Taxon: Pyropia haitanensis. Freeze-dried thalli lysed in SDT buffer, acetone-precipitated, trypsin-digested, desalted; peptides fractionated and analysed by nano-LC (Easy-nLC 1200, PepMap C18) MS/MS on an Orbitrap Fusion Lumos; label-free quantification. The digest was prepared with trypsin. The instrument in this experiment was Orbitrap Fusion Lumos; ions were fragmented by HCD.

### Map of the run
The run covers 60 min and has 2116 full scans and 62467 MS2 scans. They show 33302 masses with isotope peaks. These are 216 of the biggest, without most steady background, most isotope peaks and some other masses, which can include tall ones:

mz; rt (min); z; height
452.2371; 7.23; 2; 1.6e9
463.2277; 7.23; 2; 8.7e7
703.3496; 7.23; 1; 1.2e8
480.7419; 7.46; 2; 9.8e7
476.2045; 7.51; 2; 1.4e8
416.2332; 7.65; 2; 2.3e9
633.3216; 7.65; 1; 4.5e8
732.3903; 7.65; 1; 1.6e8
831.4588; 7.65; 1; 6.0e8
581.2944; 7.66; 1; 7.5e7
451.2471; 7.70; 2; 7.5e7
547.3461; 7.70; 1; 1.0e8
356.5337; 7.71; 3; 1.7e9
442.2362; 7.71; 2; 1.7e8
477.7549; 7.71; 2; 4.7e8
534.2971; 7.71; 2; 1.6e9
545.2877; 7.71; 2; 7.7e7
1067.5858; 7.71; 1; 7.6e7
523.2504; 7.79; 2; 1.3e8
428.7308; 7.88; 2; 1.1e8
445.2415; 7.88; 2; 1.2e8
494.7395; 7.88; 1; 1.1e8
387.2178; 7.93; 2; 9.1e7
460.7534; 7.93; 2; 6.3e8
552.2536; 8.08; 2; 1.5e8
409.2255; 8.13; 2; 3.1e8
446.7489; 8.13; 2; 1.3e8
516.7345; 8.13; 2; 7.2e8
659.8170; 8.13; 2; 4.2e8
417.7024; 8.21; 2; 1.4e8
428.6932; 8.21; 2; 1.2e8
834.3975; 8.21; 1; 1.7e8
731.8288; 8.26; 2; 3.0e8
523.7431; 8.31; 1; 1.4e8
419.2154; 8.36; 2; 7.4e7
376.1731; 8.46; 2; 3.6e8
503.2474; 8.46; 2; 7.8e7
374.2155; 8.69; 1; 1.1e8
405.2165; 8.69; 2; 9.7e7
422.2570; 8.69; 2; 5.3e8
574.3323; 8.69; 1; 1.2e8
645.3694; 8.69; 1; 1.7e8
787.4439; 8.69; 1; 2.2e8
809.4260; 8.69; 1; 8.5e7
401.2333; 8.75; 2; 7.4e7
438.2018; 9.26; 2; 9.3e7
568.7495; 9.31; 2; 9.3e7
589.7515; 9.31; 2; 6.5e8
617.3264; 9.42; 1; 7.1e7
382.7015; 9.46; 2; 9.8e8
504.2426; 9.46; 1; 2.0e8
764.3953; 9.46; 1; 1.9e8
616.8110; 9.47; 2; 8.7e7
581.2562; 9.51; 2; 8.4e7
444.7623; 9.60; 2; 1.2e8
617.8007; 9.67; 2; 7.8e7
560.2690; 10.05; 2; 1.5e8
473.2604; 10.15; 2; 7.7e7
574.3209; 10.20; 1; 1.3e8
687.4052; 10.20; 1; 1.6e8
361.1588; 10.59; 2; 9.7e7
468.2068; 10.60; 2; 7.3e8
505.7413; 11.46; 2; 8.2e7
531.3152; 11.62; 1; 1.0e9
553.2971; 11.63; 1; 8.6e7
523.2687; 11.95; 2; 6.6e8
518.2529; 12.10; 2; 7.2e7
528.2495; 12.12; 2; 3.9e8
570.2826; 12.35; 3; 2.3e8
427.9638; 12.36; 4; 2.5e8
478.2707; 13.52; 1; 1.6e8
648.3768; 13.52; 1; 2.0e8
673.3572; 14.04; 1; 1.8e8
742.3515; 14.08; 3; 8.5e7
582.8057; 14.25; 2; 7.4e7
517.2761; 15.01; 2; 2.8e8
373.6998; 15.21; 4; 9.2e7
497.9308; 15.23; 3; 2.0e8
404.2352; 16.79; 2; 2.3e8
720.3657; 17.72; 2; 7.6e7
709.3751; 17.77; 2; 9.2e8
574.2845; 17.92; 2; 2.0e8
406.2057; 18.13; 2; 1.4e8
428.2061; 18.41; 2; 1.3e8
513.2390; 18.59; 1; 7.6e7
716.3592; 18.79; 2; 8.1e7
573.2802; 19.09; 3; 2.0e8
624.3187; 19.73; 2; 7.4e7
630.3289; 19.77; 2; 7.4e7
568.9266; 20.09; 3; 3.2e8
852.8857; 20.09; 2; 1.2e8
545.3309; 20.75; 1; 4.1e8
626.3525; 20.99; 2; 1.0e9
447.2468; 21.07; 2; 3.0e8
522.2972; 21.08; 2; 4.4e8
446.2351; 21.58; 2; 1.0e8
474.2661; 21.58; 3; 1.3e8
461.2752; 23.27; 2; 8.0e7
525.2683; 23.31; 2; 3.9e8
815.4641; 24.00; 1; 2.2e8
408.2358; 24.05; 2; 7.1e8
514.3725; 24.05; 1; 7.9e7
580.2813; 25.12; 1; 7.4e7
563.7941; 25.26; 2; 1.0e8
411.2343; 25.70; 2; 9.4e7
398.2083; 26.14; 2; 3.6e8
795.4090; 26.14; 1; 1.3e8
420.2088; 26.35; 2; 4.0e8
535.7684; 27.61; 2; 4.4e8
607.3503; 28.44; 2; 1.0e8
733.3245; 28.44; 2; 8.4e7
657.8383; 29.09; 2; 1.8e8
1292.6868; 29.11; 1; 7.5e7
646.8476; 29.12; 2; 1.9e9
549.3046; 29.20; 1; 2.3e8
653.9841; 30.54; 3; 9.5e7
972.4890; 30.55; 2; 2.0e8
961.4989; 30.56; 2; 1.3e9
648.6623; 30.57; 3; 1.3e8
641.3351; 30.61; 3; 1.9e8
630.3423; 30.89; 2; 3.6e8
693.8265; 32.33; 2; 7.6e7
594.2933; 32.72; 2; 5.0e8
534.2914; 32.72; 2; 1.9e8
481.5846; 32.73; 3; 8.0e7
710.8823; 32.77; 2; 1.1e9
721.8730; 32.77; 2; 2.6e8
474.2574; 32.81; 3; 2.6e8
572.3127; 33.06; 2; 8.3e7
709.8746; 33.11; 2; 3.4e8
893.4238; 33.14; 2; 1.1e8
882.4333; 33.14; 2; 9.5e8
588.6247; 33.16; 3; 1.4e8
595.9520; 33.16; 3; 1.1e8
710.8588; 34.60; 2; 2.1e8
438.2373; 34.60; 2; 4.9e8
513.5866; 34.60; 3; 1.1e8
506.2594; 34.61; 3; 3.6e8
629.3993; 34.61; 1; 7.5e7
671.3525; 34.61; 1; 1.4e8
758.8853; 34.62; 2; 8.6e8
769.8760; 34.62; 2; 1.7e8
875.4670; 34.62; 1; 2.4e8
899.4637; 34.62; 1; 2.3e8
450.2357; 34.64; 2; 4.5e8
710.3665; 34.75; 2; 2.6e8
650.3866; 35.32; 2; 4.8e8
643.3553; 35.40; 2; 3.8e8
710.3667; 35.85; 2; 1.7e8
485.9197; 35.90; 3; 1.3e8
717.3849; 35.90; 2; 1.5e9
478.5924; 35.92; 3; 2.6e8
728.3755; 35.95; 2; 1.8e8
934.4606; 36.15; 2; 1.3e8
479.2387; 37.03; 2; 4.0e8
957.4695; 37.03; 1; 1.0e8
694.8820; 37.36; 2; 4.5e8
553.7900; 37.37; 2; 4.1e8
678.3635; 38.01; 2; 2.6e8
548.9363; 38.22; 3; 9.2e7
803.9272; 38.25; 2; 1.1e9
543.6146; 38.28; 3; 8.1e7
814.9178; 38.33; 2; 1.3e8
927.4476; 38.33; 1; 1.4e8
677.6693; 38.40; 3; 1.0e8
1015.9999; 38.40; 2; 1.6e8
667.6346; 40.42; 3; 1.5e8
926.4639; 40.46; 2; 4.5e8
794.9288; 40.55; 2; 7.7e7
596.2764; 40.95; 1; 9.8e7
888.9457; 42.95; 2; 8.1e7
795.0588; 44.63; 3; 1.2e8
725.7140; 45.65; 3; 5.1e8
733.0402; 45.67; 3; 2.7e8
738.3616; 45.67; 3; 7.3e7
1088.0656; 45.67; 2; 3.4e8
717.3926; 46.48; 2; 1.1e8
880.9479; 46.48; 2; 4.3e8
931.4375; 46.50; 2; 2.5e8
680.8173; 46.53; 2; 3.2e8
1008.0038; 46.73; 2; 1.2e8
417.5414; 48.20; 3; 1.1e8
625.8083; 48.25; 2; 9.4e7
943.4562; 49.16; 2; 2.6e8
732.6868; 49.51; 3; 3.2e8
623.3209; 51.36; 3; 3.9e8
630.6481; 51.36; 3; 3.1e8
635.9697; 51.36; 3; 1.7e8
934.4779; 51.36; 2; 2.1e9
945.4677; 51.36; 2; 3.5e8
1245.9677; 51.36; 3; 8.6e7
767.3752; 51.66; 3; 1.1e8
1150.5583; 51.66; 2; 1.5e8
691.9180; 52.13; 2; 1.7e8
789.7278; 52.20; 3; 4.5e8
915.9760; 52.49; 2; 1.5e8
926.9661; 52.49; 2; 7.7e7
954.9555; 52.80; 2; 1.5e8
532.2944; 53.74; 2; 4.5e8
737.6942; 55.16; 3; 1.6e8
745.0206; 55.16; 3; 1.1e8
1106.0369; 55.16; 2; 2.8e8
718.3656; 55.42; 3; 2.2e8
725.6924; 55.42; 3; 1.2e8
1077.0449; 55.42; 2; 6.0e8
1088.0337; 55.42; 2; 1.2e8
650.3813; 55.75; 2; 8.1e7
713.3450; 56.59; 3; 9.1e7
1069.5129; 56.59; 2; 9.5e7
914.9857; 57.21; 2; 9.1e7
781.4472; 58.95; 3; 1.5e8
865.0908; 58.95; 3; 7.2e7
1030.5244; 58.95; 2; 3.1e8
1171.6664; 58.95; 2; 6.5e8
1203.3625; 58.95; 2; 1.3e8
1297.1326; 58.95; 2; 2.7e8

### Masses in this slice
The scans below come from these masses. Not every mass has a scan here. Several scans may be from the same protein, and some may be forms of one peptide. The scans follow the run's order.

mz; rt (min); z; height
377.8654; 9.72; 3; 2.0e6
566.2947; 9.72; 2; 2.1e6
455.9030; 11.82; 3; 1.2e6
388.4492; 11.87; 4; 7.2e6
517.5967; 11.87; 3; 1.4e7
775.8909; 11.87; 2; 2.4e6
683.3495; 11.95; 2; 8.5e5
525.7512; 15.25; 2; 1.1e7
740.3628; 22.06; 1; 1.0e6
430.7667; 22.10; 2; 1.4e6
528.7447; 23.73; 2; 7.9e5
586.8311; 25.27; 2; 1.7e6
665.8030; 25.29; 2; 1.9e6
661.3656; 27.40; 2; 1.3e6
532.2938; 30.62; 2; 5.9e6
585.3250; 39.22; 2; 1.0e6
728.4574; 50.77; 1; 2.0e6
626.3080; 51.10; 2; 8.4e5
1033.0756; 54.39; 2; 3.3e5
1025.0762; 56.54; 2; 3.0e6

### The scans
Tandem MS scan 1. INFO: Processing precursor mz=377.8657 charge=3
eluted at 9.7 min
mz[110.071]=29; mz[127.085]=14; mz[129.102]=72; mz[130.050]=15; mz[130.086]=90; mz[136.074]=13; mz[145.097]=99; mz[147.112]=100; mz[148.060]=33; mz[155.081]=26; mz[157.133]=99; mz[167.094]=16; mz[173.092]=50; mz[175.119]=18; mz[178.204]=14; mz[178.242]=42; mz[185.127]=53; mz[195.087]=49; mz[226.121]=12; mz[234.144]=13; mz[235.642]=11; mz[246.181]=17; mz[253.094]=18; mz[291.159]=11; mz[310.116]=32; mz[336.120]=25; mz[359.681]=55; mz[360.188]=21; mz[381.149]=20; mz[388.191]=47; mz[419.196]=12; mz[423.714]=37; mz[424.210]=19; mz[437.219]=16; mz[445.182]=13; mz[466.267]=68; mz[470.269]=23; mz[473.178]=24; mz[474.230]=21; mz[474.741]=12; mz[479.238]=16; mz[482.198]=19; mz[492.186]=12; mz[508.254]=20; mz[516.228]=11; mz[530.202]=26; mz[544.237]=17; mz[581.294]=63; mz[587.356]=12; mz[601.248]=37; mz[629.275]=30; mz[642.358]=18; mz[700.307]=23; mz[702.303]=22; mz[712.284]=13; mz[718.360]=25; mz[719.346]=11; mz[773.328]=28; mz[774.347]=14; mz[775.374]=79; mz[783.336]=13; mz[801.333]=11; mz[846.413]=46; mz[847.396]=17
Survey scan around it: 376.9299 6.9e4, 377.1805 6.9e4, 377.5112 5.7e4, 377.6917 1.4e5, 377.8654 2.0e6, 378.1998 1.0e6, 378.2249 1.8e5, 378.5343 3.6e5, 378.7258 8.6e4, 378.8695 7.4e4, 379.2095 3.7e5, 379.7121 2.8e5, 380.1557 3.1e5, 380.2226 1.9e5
Match: LATAGHDYGVK, probability 99%
Protein: Uncharacterized protein (I4F81_006901, A0ACC3C2M6, Pyropia yezoensis)
Explained peaks: 110.071 -> immonium H, 129.102 -> y1-H2O, 130.086 -> y1-NH3, 136.074 -> immonium Y, 145.097 -> int(AT-CO), 147.112 -> y1, 155.081 -> int(AT-H2O), 157.133 -> a2, 167.094 -> int(GH-CO), 173.092 -> int(AT), 185.127 -> b2, 195.087 -> int(GH), 246.181 -> y2, 253.094 -> int(HD), 310.116 -> int(GHD), 336.120 -> int(DYG), 359.681 -> y6²⁺, 381.149 -> int(AGHD), 388.191 -> y7²⁺, 423.714 -> y8²⁺, 466.267 -> y4, 473.178 -> int(GHDY), 474.230 -> y9²⁺, 581.294 -> y5, 718.360 -> y6, 775.374 -> y7, 846.413 -> y8

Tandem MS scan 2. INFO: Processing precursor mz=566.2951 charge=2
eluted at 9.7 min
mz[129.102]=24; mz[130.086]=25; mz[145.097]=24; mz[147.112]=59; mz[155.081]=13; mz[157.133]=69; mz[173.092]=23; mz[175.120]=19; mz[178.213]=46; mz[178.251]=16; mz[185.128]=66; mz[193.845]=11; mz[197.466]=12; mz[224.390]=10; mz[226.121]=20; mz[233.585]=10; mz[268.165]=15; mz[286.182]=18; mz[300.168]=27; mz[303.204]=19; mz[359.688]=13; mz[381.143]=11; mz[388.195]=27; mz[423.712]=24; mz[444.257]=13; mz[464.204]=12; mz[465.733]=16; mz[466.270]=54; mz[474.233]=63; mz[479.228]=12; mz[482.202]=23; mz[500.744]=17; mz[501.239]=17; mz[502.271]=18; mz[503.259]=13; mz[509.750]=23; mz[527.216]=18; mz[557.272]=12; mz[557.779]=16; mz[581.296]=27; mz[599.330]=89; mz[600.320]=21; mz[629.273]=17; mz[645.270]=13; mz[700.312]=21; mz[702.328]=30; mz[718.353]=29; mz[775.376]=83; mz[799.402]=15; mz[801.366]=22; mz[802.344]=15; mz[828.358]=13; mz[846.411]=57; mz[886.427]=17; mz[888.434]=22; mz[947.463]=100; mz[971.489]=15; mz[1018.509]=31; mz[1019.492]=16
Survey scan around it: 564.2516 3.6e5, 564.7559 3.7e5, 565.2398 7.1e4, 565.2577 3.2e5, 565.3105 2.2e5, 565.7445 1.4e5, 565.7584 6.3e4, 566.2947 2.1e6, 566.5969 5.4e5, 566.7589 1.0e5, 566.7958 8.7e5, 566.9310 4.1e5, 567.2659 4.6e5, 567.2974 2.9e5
Same neutral mass as scan 1, at another charge and at about the same time. Shared peaks include that scan's y4, y5, y6, y7, y7²⁺, y8, y8²⁺ and y9²⁺.
Match: LATAGHDYGVK, probability 99%
Protein: Uncharacterized protein (I4F81_006901, A0ACC3C2M6, Pyropia yezoensis)
Explained peaks: 129.102 -> y1-H2O, 130.086 -> y1-NH3, 145.097 -> int(AT-CO), 147.112 -> y1, 155.081 -> int(AT-H2O), 157.133 -> a2, 173.092 -> int(AT), 185.128 -> b2, 268.165 -> b3-H2O, 303.204 -> y3, 388.195 -> y7²⁺, 423.712 -> y8²⁺, 466.270 -> y4, 474.233 -> y9²⁺, 500.744 -> y10-H2O²⁺, 501.239 -> y10-NH3²⁺, 509.750 -> y10²⁺, 557.779 -> precursor-NH3²⁺, 581.296 -> y5, 718.353 -> y6, 775.376 -> y7, 846.411 -> y8, 947.463 -> y9, 1018.509 -> y10

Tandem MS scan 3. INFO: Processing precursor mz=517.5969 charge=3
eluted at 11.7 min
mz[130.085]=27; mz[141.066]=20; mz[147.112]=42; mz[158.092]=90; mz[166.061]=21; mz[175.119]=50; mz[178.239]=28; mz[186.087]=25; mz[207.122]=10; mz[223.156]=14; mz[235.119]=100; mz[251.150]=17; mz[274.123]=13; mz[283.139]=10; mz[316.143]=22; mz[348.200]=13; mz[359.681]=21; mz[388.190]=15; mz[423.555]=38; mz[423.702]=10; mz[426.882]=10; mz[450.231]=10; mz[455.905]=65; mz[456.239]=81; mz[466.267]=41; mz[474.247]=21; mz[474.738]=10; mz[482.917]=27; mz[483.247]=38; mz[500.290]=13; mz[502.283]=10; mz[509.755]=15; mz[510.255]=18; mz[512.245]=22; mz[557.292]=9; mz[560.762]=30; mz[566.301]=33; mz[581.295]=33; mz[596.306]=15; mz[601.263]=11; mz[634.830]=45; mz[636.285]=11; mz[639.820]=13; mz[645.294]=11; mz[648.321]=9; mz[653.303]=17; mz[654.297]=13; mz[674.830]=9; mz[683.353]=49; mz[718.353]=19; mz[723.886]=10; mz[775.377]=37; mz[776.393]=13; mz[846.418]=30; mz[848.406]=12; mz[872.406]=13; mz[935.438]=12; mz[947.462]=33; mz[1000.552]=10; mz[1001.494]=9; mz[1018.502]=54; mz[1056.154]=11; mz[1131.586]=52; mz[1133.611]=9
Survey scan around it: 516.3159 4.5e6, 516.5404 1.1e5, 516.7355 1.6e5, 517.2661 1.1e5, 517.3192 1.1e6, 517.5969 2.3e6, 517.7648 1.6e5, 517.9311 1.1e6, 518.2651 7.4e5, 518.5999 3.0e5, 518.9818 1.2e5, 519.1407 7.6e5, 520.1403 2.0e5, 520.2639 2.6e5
Compared with scan 2, this peptide measures about 419.19 Da heavier. The peaks in common include scan 2's y6, y7, y7²⁺, y8, y8²⁺, y9, y10 and y10²⁺.
Match: NAPHLATAGHDYGVK, probability 99%
Protein: Uncharacterized protein (I4F81_006901, A0ACC3C2M6, Pyropia yezoensis)
Explained peaks: 130.085 -> y1-NH3, 147.112 -> y1, 158.092 -> a2, 186.087 -> b2, 223.156 -> int(HL-CO), 235.119 -> int(PH), 251.150 -> int(HL), 283.139 -> b3, 359.681 -> y6²⁺, 388.190 -> y7²⁺, 423.555 -> y12³⁺, 423.702 -> y8²⁺, 455.905 -> y13³⁺, 456.239 -> y13³⁺+i, 466.267 -> y4, 509.755 -> y10²⁺, 510.255 -> y10²⁺+i, 557.292 -> y11-H2O²⁺, 566.301 -> y11²⁺, 581.295 -> y5, 634.830 -> y12²⁺, 653.303 -> b13²⁺, 674.830 -> y13-NH3²⁺, 683.353 -> y13²⁺, 718.353 -> y6, 775.377 -> y7, 776.393 -> b8, 846.418 -> y8, 947.462 -> y9, 1018.502 -> y10, 1131.586 -> y11

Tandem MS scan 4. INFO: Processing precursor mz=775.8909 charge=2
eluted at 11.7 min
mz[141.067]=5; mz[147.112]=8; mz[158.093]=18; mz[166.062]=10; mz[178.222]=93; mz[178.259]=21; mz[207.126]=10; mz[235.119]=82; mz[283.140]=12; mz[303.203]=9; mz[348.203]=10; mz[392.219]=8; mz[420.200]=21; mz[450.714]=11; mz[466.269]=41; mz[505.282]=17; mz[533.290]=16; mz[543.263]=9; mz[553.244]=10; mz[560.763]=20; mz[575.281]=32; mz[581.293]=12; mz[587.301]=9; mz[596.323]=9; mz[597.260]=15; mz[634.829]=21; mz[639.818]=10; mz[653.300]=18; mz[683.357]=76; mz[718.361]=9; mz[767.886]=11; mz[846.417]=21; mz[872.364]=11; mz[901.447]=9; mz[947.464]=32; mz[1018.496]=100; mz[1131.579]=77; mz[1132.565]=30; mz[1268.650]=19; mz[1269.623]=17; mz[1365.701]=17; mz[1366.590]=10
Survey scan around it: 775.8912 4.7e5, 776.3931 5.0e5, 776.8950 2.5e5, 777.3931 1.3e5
Same neutral mass as scan 3, in a different charge state and at about the same time. The peaks in common include scan 3's y5, y6, y8, y9, y10, y11, y12²⁺ and y13²⁺.
Match: NAPHLATAGHDYGVK, probability 99%
Protein: Uncharacterized protein (I4F81_006901, A0ACC3C2M6, Pyropia yezoensis)
Explained peaks: 147.112 -> y1, 158.093 -> a2, 207.126 -> int(PH-CO), 235.119 -> int(PH), 283.140 -> b3, 303.203 -> y3, 348.203 -> int(PHL), 420.200 -> b4, 466.269 -> y4, 533.290 -> b5, 543.263 -> b11²⁺, 581.293 -> y5, 587.301 -> b6-NH3, 634.829 -> y12²⁺, 653.300 -> b13²⁺, 683.357 -> y13²⁺, 718.361 -> y6, 846.417 -> y8, 947.464 -> y9, 1018.496 -> y10, 1131.579 -> y11, 1268.650 -> y12, 1365.701 -> y13

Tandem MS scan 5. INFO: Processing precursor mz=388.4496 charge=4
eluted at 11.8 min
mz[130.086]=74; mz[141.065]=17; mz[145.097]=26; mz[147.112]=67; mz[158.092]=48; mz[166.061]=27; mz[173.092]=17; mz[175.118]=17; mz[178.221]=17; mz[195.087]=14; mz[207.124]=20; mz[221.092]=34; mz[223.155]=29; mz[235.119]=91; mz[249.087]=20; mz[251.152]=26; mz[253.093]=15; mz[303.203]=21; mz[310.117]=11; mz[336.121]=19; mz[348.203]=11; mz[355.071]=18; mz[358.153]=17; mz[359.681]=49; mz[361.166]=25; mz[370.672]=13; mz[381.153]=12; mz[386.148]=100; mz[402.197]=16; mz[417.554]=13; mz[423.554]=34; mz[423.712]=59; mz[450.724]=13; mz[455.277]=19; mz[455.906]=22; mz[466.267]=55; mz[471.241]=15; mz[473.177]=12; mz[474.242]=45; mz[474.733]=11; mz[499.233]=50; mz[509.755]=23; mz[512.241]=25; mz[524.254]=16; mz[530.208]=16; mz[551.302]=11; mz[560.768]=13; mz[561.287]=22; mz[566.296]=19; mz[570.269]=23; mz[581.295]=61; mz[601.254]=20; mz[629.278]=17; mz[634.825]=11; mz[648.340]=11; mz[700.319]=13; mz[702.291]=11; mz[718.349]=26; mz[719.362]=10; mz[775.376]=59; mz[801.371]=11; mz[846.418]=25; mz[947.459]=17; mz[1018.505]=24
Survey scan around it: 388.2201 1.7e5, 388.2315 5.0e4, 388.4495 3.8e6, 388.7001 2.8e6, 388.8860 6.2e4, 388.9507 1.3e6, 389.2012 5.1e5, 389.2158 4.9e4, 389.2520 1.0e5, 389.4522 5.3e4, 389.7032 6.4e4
Same neutral mass as scan 3, in a different charge state and at about the same time. Recurring here: scan 3's y8²⁺, y9, y10, y10²⁺, y11²⁺, y12²⁺, y12³⁺ and y13³⁺.
Match: NAPHLATAGHDYGVK, probability 99%
Protein: Uncharacterized protein (I4F81_006901, A0ACC3C2M6, Pyropia yezoensis)
Explained peaks: 130.086 -> y1-NH3, 145.097 -> int(AT-CO), 147.112 -> y1, 158.092 -> a2, 173.092 -> int(AT), 195.087 -> int(GH), 207.124 -> int(PH-CO), 221.092 -> int(YG), 223.155 -> int(HL-CO), 235.119 -> int(PH), 251.152 -> int(HL), 253.093 -> int(HD), 303.203 -> y3, 310.117 -> int(GHD), 336.121 -> int(DYG), 348.203 -> int(PHL), 359.681 -> y6²⁺, 381.153 -> int(AGHD), 423.554 -> y12³⁺, 423.712 -> y8²⁺, 455.906 -> y13³⁺, 466.267 -> y4, 473.177 -> int(GHDY), 474.242 -> y9²⁺, 509.755 -> y10²⁺, 566.296 -> y11²⁺, 581.295 -> y5, 634.825 -> y12²⁺, 718.349 -> y6, 775.376 -> y7, 846.418 -> y8, 947.459 -> y9, 1018.505 -> y10

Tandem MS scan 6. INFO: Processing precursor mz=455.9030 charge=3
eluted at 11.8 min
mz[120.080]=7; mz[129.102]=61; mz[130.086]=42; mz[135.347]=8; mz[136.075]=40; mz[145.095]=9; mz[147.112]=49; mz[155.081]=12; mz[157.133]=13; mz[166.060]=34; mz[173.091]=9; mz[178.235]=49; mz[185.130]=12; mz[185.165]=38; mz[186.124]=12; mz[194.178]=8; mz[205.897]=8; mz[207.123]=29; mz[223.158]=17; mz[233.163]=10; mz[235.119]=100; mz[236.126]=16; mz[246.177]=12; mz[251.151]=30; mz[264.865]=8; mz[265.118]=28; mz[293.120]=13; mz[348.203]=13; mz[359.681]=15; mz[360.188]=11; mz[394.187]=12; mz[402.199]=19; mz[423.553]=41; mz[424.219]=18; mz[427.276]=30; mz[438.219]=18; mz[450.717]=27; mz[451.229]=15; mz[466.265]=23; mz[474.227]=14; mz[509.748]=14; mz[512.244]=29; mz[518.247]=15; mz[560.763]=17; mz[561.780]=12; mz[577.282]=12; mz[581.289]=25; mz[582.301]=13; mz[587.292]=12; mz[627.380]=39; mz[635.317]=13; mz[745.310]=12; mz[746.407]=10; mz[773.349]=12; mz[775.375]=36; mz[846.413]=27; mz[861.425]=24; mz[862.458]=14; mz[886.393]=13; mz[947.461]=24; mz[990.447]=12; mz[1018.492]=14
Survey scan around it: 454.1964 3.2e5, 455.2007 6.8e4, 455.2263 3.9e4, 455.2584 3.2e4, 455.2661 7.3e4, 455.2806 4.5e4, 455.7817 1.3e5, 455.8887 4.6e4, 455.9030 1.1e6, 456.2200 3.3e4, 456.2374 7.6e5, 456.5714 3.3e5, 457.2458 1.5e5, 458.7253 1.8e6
Compared with scan 4, this peptide measures about 185.08 Da lighter. Shared peaks include scan 4's y1, y4, y5, y8, y9 and y10. Shifted by that mass, divided by the ion's charge: scan 4's b4 to 235.119 (b2 here), b5 to 348.203 (b3 here), b11²⁺ to 450.717 (b9²⁺ here), b13²⁺ to 560.763 (b11²⁺ here).
Match: PHLATAGHDYGVK, probability 99%
Protein: Uncharacterized protein (I4F81_006901, A0ACC3C2M6, Pyropia yezoensis)
Explained peaks: 129.102 -> y1-H2O, 130.086 -> y1-NH3, 136.075 -> immonium Y, 147.112 -> y1, 207.123 -> a2, 235.119 -> b2, 246.177 -> y2, 348.203 -> b3, 359.681 -> y6²⁺, 423.553 -> y12³⁺, 450.717 -> b9²⁺, 466.265 -> y4, 474.227 -> y9²⁺, 509.748 -> y10²⁺, 560.763 -> b11²⁺, 581.289 -> y5, 775.375 -> y7, 846.413 -> y8, 947.461 -> y9, 1018.492 -> y10

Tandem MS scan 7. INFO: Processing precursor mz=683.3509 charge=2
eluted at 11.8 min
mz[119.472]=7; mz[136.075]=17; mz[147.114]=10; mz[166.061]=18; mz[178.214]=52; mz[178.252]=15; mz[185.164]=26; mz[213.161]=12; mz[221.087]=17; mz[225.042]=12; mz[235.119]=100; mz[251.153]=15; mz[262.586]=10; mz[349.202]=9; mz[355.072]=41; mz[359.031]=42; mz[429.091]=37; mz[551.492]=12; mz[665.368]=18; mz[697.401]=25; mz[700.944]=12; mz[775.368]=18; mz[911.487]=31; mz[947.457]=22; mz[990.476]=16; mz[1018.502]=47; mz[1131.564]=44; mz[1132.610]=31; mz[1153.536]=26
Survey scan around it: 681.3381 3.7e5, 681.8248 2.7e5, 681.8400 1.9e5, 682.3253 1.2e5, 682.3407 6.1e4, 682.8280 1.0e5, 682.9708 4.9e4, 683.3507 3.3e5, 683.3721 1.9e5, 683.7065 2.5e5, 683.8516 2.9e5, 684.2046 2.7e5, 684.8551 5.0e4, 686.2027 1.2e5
Same neutral mass as scan 6, at another charge and at about the same time. Shared peaks include scan 6's b2, y1, y7, y9 and y10.
Match: PHLATAGHDYGVK, probability 90%
Protein: Uncharacterized protein (I4F81_006901, A0ACC3C2M6, Pyropia yezoensis)
Explained peaks: 136.075 -> immonium Y, 147.114 -> y1, 235.119 -> b2, 775.368 -> y7, 947.457 -> y9, 1018.502 -> y10, 1131.564 -> y11

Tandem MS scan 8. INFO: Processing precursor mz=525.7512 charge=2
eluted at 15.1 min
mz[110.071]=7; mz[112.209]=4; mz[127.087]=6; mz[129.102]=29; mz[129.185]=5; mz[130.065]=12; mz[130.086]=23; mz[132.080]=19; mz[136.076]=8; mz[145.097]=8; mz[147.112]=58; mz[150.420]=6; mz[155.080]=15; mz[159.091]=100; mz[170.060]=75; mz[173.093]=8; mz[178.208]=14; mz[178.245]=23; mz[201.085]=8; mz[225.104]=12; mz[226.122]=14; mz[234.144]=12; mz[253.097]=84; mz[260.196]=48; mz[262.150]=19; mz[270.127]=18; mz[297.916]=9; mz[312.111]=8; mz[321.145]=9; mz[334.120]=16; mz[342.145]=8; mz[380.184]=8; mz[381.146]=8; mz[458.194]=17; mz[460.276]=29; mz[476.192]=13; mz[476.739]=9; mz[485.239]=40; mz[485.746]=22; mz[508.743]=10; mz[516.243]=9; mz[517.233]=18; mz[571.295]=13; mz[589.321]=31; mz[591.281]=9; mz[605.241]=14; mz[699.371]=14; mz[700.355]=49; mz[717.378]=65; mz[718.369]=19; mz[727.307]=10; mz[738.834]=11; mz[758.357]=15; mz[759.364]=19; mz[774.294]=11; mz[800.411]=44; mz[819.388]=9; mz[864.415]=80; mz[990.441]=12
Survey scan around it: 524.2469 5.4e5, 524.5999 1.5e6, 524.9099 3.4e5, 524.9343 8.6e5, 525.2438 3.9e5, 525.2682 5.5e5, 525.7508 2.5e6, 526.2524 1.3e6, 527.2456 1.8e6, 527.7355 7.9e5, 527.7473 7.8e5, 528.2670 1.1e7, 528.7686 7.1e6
Match: WM(+15.99)QEAEIK, probability 99%
Protein: Uncharacterized protein (I4F81_006901, A0ACC3C2M6, Pyropia yezoensis)
Explained peaks: 129.102 -> y1-H2O, 130.086 -> y1-NH3, 147.112 -> y1, 159.091 -> immonium W, 260.196 -> y2, 334.120 -> b2, 460.276 -> y4, 517.233 -> precursor-NH3²⁺, 589.321 -> y5, 699.371 -> y6-H2O, 700.355 -> y6-NH3, 717.378 -> y6, 727.307 -> b6-CH4SO, 800.411 -> y7-CH4SO, 864.415 -> y7

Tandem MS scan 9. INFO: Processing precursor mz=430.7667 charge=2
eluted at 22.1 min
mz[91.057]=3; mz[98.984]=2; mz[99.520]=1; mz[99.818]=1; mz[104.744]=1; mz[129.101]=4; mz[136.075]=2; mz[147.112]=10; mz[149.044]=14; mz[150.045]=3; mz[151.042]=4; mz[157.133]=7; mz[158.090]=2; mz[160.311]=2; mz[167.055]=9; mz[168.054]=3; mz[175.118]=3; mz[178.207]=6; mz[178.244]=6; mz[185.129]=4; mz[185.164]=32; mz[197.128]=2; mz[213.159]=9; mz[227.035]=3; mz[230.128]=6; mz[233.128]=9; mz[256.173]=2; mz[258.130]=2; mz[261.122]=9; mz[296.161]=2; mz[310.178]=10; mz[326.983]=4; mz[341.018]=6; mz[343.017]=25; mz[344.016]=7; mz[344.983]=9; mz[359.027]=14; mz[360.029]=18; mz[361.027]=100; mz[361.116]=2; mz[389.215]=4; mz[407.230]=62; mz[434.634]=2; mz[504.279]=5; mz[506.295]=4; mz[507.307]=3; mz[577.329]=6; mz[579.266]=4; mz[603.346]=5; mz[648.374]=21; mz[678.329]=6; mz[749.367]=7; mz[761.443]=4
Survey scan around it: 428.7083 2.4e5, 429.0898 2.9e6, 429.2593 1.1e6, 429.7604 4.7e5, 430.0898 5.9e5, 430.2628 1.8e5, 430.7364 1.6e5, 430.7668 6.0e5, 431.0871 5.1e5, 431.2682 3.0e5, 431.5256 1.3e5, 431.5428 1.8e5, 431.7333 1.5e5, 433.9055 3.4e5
Match: VLAAVPYK, probability 99%
Protein: Uncharacterized protein (I4F81_010944, A0ACC3CE50, Pyropia yezoensis)
Explained peaks: 129.101 -> y1-H2O, 136.075 -> immonium Y, 147.112 -> y1, 185.164 -> a2, 213.159 -> b2, 310.178 -> y2, 389.215 -> y3-H2O, 407.230 -> y3, 506.295 -> y4, 577.329 -> y5, 648.374 -> y6, 761.443 -> y7

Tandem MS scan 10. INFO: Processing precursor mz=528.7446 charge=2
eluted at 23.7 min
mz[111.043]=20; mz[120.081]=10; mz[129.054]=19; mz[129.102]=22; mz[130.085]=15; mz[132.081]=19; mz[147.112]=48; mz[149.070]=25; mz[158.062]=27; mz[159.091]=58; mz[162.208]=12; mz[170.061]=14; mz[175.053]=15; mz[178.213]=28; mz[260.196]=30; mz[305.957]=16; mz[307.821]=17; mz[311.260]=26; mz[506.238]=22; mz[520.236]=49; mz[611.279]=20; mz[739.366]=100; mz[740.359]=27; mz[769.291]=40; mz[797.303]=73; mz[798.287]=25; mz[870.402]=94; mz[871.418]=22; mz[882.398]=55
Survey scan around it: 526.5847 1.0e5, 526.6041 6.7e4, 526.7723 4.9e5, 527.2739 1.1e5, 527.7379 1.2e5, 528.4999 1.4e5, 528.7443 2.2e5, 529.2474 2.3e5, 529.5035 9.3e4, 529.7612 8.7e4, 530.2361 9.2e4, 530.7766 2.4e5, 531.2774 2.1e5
Against scan 8, this peptide measures about 5.99 Da heavier. The peaks in common include that scan's y1 and y2. Moved by the same mass: that scan's y7 to 870.402.
Match: WMQEAEIK and a sodium ion in place of a proton (+21.982 Da), position not fixed by the fragments, probability 90%
Protein: Uncharacterized protein (I4F81_006901, A0ACC3C2M6, Pyropia yezoensis)
Explained peaks: 129.102 -> y1-H2O, 130.085 -> y1-NH3, 147.112 -> y1, 159.091 -> immonium W, 260.196 -> y2, 520.236 -> precursor-NH3²⁺, 739.366 -> y6, 797.303 -> b6, 870.402 -> y7

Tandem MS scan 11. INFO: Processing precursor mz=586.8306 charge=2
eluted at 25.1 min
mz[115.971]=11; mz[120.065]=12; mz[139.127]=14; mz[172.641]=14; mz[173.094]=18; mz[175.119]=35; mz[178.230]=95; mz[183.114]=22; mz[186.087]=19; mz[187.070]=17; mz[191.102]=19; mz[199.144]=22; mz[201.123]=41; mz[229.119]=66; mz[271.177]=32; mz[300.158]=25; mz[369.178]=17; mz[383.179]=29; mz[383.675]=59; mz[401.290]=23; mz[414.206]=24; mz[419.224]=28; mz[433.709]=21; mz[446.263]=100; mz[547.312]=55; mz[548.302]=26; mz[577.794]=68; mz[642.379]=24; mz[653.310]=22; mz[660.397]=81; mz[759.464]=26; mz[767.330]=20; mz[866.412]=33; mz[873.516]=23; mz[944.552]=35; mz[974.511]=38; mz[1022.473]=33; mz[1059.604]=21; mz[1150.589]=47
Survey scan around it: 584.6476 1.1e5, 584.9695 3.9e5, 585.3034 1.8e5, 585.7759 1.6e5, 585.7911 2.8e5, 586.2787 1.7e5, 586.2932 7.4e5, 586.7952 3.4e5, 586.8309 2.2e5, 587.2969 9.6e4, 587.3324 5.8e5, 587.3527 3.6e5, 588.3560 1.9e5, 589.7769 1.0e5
Match: LDANVLTPTTK, probability 99%
Protein: Uncharacterized protein (I4F81_010944, A0ACC3CE50, Pyropia yezoensis)
Explained peaks: 201.123 -> a2, 229.119 -> b2, 300.158 -> b3, 414.206 -> b4, 446.263 -> y4, 547.312 -> y5, 642.379 -> y6-H2O, 660.397 -> y6, 759.464 -> y7, 873.516 -> y8, 944.552 -> y9

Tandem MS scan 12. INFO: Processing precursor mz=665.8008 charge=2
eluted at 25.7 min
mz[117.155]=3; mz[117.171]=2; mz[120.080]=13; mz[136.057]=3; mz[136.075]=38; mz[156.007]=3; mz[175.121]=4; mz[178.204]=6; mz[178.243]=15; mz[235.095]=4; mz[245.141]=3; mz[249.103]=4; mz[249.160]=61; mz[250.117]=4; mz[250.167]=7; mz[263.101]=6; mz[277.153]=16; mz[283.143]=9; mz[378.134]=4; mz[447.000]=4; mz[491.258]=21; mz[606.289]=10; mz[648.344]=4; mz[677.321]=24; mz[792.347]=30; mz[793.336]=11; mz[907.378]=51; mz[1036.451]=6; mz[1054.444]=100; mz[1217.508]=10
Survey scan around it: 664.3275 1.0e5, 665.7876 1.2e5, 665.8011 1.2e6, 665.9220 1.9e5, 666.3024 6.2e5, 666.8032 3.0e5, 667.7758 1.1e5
Match: LYFDDADTQSR, probability 99%
Protein: Uncharacterized protein (I4F81_010944, A0ACC3CE50, Pyropia yezoensis)
Explained peaks: 120.080 -> immonium F, 136.075 -> immonium Y, 175.121 -> y1, 249.160 -> a2, 263.101 -> int(FD), 277.153 -> b2, 491.258 -> y4, 606.289 -> y5, 677.321 -> y6, 792.347 -> y7, 907.378 -> y8, 1054.444 -> y9, 1217.508 -> y10

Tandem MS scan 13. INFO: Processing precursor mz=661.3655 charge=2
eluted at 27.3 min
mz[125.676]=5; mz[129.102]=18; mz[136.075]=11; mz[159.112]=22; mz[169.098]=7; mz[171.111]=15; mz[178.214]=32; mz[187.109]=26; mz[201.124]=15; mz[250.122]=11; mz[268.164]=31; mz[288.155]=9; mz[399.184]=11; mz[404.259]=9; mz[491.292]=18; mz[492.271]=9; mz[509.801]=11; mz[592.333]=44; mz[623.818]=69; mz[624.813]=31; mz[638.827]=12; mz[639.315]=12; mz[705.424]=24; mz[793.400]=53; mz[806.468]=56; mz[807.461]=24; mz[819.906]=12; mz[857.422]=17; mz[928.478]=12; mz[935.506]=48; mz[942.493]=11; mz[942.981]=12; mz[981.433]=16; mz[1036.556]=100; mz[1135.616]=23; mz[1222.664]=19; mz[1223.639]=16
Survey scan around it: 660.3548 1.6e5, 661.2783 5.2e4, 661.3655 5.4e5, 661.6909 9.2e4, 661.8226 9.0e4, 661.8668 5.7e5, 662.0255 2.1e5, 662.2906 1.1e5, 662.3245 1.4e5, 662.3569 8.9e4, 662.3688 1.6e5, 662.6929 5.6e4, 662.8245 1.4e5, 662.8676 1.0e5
Match: VSVTETITSSAVK, probability 99%
Protein: Uncharacterized protein (I4F81_012097, A0ACC3CHH7, Pyropia yezoensis)
Explained peaks: 129.102 -> y1-H2O, 159.112 -> a2, 169.098 -> b2-H2O, 187.109 -> b2, 201.124 -> int(VT), 268.164 -> b3-H2O, 288.155 -> y6-NH3²⁺, 592.333 -> y6, 705.424 -> y7, 806.468 -> y8, 935.506 -> y9, 1036.556 -> y10, 1135.616 -> y11, 1222.664 -> y12

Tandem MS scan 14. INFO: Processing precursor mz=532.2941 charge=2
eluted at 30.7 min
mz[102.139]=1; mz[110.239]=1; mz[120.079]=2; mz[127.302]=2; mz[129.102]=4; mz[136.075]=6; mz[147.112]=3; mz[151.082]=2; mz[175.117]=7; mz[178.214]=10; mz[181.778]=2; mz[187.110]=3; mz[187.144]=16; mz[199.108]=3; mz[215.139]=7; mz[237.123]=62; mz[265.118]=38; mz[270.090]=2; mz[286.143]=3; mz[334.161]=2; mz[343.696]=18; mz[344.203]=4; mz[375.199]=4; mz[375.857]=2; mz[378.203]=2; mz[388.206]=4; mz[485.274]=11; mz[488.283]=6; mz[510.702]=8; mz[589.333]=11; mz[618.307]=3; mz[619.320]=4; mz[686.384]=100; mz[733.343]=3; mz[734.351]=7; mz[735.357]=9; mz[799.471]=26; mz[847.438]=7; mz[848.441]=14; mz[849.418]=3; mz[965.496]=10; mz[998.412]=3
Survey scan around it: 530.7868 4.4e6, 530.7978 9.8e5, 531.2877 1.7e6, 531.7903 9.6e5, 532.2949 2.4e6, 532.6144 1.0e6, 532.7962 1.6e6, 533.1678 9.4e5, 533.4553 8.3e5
Match: TYLPTIAER, probability 99%
Protein: Uncharacterized protein (I4F81_010944, A0ACC3CE50, Pyropia yezoensis)
Explained peaks: 136.075 -> immonium Y, 175.117 -> y1, 187.144 -> int(TI-CO), 199.108 -> int(PT), 215.139 -> int(TI), 237.123 -> a2, 265.118 -> b2, 343.696 -> y6²⁺, 375.199 -> y3, 378.203 -> b3, 488.283 -> y4, 589.333 -> y5, 686.384 -> y6, 799.471 -> y7

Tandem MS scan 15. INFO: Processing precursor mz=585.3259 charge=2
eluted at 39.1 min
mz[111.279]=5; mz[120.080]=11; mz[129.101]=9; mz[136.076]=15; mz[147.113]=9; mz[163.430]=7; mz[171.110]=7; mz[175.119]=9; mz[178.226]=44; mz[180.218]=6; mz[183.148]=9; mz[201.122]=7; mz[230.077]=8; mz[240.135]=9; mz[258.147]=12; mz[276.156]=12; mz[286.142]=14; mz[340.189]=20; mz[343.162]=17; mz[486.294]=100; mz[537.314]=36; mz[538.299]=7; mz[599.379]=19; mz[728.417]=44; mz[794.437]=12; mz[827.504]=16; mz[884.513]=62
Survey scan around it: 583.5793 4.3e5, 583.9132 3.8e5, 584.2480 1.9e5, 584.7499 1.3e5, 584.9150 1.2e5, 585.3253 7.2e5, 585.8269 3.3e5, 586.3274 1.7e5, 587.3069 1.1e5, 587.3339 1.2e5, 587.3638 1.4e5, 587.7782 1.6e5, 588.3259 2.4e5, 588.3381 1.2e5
Match: GDLGVEIPIEK, probability 99%
Protein: Uncharacterized protein (I4F81_012097, A0ACC3CHH7, Pyropia yezoensis)
Explained peaks: 129.101 -> y1-H2O, 147.113 -> y1, 258.147 -> a3, 276.156 -> y2, 286.142 -> b3, 340.189 -> int(EIP), 343.162 -> b4, 486.294 -> y4, 599.379 -> y5, 728.417 -> y6, 884.513 -> y8

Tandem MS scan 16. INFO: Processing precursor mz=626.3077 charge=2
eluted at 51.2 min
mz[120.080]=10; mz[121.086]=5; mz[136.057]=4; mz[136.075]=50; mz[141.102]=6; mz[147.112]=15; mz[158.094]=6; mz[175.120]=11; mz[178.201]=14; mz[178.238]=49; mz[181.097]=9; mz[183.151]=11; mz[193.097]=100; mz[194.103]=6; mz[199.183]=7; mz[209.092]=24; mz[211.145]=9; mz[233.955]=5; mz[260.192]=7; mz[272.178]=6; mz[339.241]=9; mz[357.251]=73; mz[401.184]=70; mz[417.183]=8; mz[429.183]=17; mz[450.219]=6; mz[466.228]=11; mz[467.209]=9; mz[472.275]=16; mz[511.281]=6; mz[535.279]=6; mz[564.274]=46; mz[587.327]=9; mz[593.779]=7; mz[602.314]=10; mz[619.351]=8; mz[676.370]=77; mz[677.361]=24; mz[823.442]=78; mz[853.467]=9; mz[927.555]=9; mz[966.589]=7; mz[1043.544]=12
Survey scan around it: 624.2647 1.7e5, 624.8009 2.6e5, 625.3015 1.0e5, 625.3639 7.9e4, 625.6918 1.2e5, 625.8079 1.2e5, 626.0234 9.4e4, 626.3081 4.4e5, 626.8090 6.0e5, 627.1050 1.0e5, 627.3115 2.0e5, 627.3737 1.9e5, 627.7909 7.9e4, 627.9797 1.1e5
Match: (-17.03)-QPGYFGFDPLK, probability 99%
Protein: Uncharacterized protein (I4F81_006901, A0ACC3C2M6, Pyropia yezoensis)
Explained peaks: 120.080 -> immonium F, 136.075 -> immonium Y, 147.112 -> y1, 181.097 -> a2, 183.151 -> int(PL-CO), 209.092 -> b2, 211.145 -> int(PL), 260.192 -> y2, 339.241 -> y3-H2O, 357.251 -> y3, 401.184 -> a4, 429.183 -> b4, 472.275 -> y4, 602.314 -> y5-NH3, 619.351 -> y5, 676.370 -> y6, 823.442 -> y7

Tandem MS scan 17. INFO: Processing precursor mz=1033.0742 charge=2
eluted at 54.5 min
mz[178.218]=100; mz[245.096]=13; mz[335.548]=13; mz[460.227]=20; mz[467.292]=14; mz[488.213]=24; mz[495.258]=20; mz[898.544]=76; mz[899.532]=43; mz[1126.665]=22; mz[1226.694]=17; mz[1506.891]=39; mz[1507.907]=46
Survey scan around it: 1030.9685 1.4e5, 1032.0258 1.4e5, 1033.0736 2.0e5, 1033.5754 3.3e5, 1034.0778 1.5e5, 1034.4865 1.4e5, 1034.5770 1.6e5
Match: M(+15.99)PSGVAPALVLDPSGAALLAAK, probability 60%
Protein: Uncharacterized protein (I4F81_010944, A0ACC3CE50, Pyropia yezoensis), if the peptide is right
Explained peaks: 245.096 -> b2, 488.213 -> b5, 495.258 -> b6-CH4SO, 898.544 -> y10, 1126.665 -> y12, 1506.891 -> y16, 1507.907 -> y16+i

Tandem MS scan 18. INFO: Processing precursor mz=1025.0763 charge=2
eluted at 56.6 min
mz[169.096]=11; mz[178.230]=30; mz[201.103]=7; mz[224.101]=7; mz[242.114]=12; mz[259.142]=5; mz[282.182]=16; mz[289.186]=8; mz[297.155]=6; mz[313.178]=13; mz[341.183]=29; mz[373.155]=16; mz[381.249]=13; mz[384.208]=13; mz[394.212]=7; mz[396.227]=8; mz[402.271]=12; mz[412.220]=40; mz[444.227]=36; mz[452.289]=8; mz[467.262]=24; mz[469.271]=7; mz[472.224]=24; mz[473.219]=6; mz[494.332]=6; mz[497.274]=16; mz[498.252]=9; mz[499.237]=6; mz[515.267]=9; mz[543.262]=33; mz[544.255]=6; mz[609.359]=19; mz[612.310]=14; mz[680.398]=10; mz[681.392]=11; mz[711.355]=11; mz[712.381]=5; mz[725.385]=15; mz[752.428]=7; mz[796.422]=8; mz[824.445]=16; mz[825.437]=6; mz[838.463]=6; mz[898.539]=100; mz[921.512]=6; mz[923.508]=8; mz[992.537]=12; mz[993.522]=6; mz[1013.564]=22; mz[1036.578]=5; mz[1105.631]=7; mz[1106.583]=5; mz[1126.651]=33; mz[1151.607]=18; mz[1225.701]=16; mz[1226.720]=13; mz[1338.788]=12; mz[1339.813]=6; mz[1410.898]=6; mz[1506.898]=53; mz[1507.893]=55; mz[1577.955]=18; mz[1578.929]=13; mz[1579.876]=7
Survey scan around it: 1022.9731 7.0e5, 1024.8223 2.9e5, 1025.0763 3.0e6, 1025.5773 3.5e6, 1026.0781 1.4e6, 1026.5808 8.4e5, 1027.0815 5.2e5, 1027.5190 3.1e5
Match: MPSGVAPALVLDPSGAALLAAK, probability 90%
Protein: Uncharacterized protein (I4F81_010944, A0ACC3CE50, Pyropia yezoensis)
Explained peaks: 169.096 -> int(AP), 201.103 -> a2, 224.101 -> int(PSG-H2O), 242.114 -> int(PSG), 282.182 -> int(PAL), 289.186 -> y3, 341.183 -> int(PSGV), 373.155 -> b4, 381.249 -> int(PALV), 402.271 -> y4, 412.220 -> int(PSGVA), 444.227 -> a5, 472.224 -> b5, 494.332 -> int(PALVL), 497.274 -> int(PSGAAL), 515.267 -> a6, 543.262 -> b6, 609.359 -> int(PALVLD), 711.355 -> b8, 824.445 -> b9, 898.539 -> y10, 923.508 -> b10, 1013.564 -> y11, 1036.578 -> b11, 1126.651 -> y12, 1151.607 -> b12, 1225.701 -> y13, 1338.788 -> y14, 1506.898 -> y16, 1507.893 -> y16+i, 1577.955 -> y17

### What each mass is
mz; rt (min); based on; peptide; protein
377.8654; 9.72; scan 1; LATAGHDYGVK; Uncharacterized protein (A0ACC3C2M6)
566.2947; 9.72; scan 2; LATAGHDYGVK; Uncharacterized protein (A0ACC3C2M6)
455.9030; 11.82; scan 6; PHLATAGHDYGVK; Uncharacterized protein (A0ACC3C2M6)
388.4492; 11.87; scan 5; NAPHLATAGHDYGVK; Uncharacterized protein (A0ACC3C2M6)
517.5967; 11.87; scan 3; NAPHLATAGHDYGVK; Uncharacterized protein (A0ACC3C2M6)
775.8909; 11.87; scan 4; NAPHLATAGHDYGVK; Uncharacterized protein (A0ACC3C2M6)
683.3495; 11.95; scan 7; PHLATAGHDYGVK; Uncharacterized protein (A0ACC3C2M6)
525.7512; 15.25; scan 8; WM(+15.99)QEAEIK; Uncharacterized protein (A0ACC3C2M6)
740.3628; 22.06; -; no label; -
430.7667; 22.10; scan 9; VLAAVPYK; Uncharacterized protein (A0ACC3CE50)
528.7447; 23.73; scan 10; WMQEAEIK and a sodium ion in place of a proton (+21.982 Da), position not fixed by the fragments; Uncharacterized protein (A0ACC3C2M6)
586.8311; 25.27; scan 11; LDANVLTPTTK; Uncharacterized protein (A0ACC3CE50)
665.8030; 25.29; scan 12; LYFDDADTQSR; Uncharacterized protein (A0ACC3CE50)
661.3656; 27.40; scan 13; VSVTETITSSAVK; Uncharacterized protein (A0ACC3CHH7)
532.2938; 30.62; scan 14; TYLPTIAER; Uncharacterized protein (A0ACC3CE50)
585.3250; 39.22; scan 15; GDLGVEIPIEK; Uncharacterized protein (A0ACC3CHH7)
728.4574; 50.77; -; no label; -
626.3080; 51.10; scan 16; (-17.03)-QPGYFGFDPLK; Uncharacterized protein (A0ACC3C2M6)
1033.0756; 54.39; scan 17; M(+15.99)PSGVAPALVLDPSGAALLAAK (uncertain); Uncharacterized protein (A0ACC3CE50), if the peptide is right
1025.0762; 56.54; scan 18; MPSGVAPALVLDPSGAALLAAK; Uncharacterized protein (A0ACC3CE50)

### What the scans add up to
- Scans 1, 2, 3, 4, 5, 6, 7, 8, 10 and 16: 5 peptides of Uncharacterized protein (I4F81_006901, A0ACC3C2M6, Pyropia yezoensis). These scans cover residues 196-203, 228-242 and 274-284 of its 333 residues.
- Scans 9, 11, 12, 14 and 18: 5 peptides of Uncharacterized protein (I4F81_010944, A0ACC3CE50, Pyropia yezoensis). These scans cover residues 177-198, 222-241, 291-298 and 382-392 of its 554 residues. Scan 17 may belong here too.
- Scans 13 and 15: 2 peptides of Uncharacterized protein (I4F81_012097, A0ACC3CHH7, Pyropia yezoensis). These scans cover residues 268-278 and 381-393 of its 501 residues.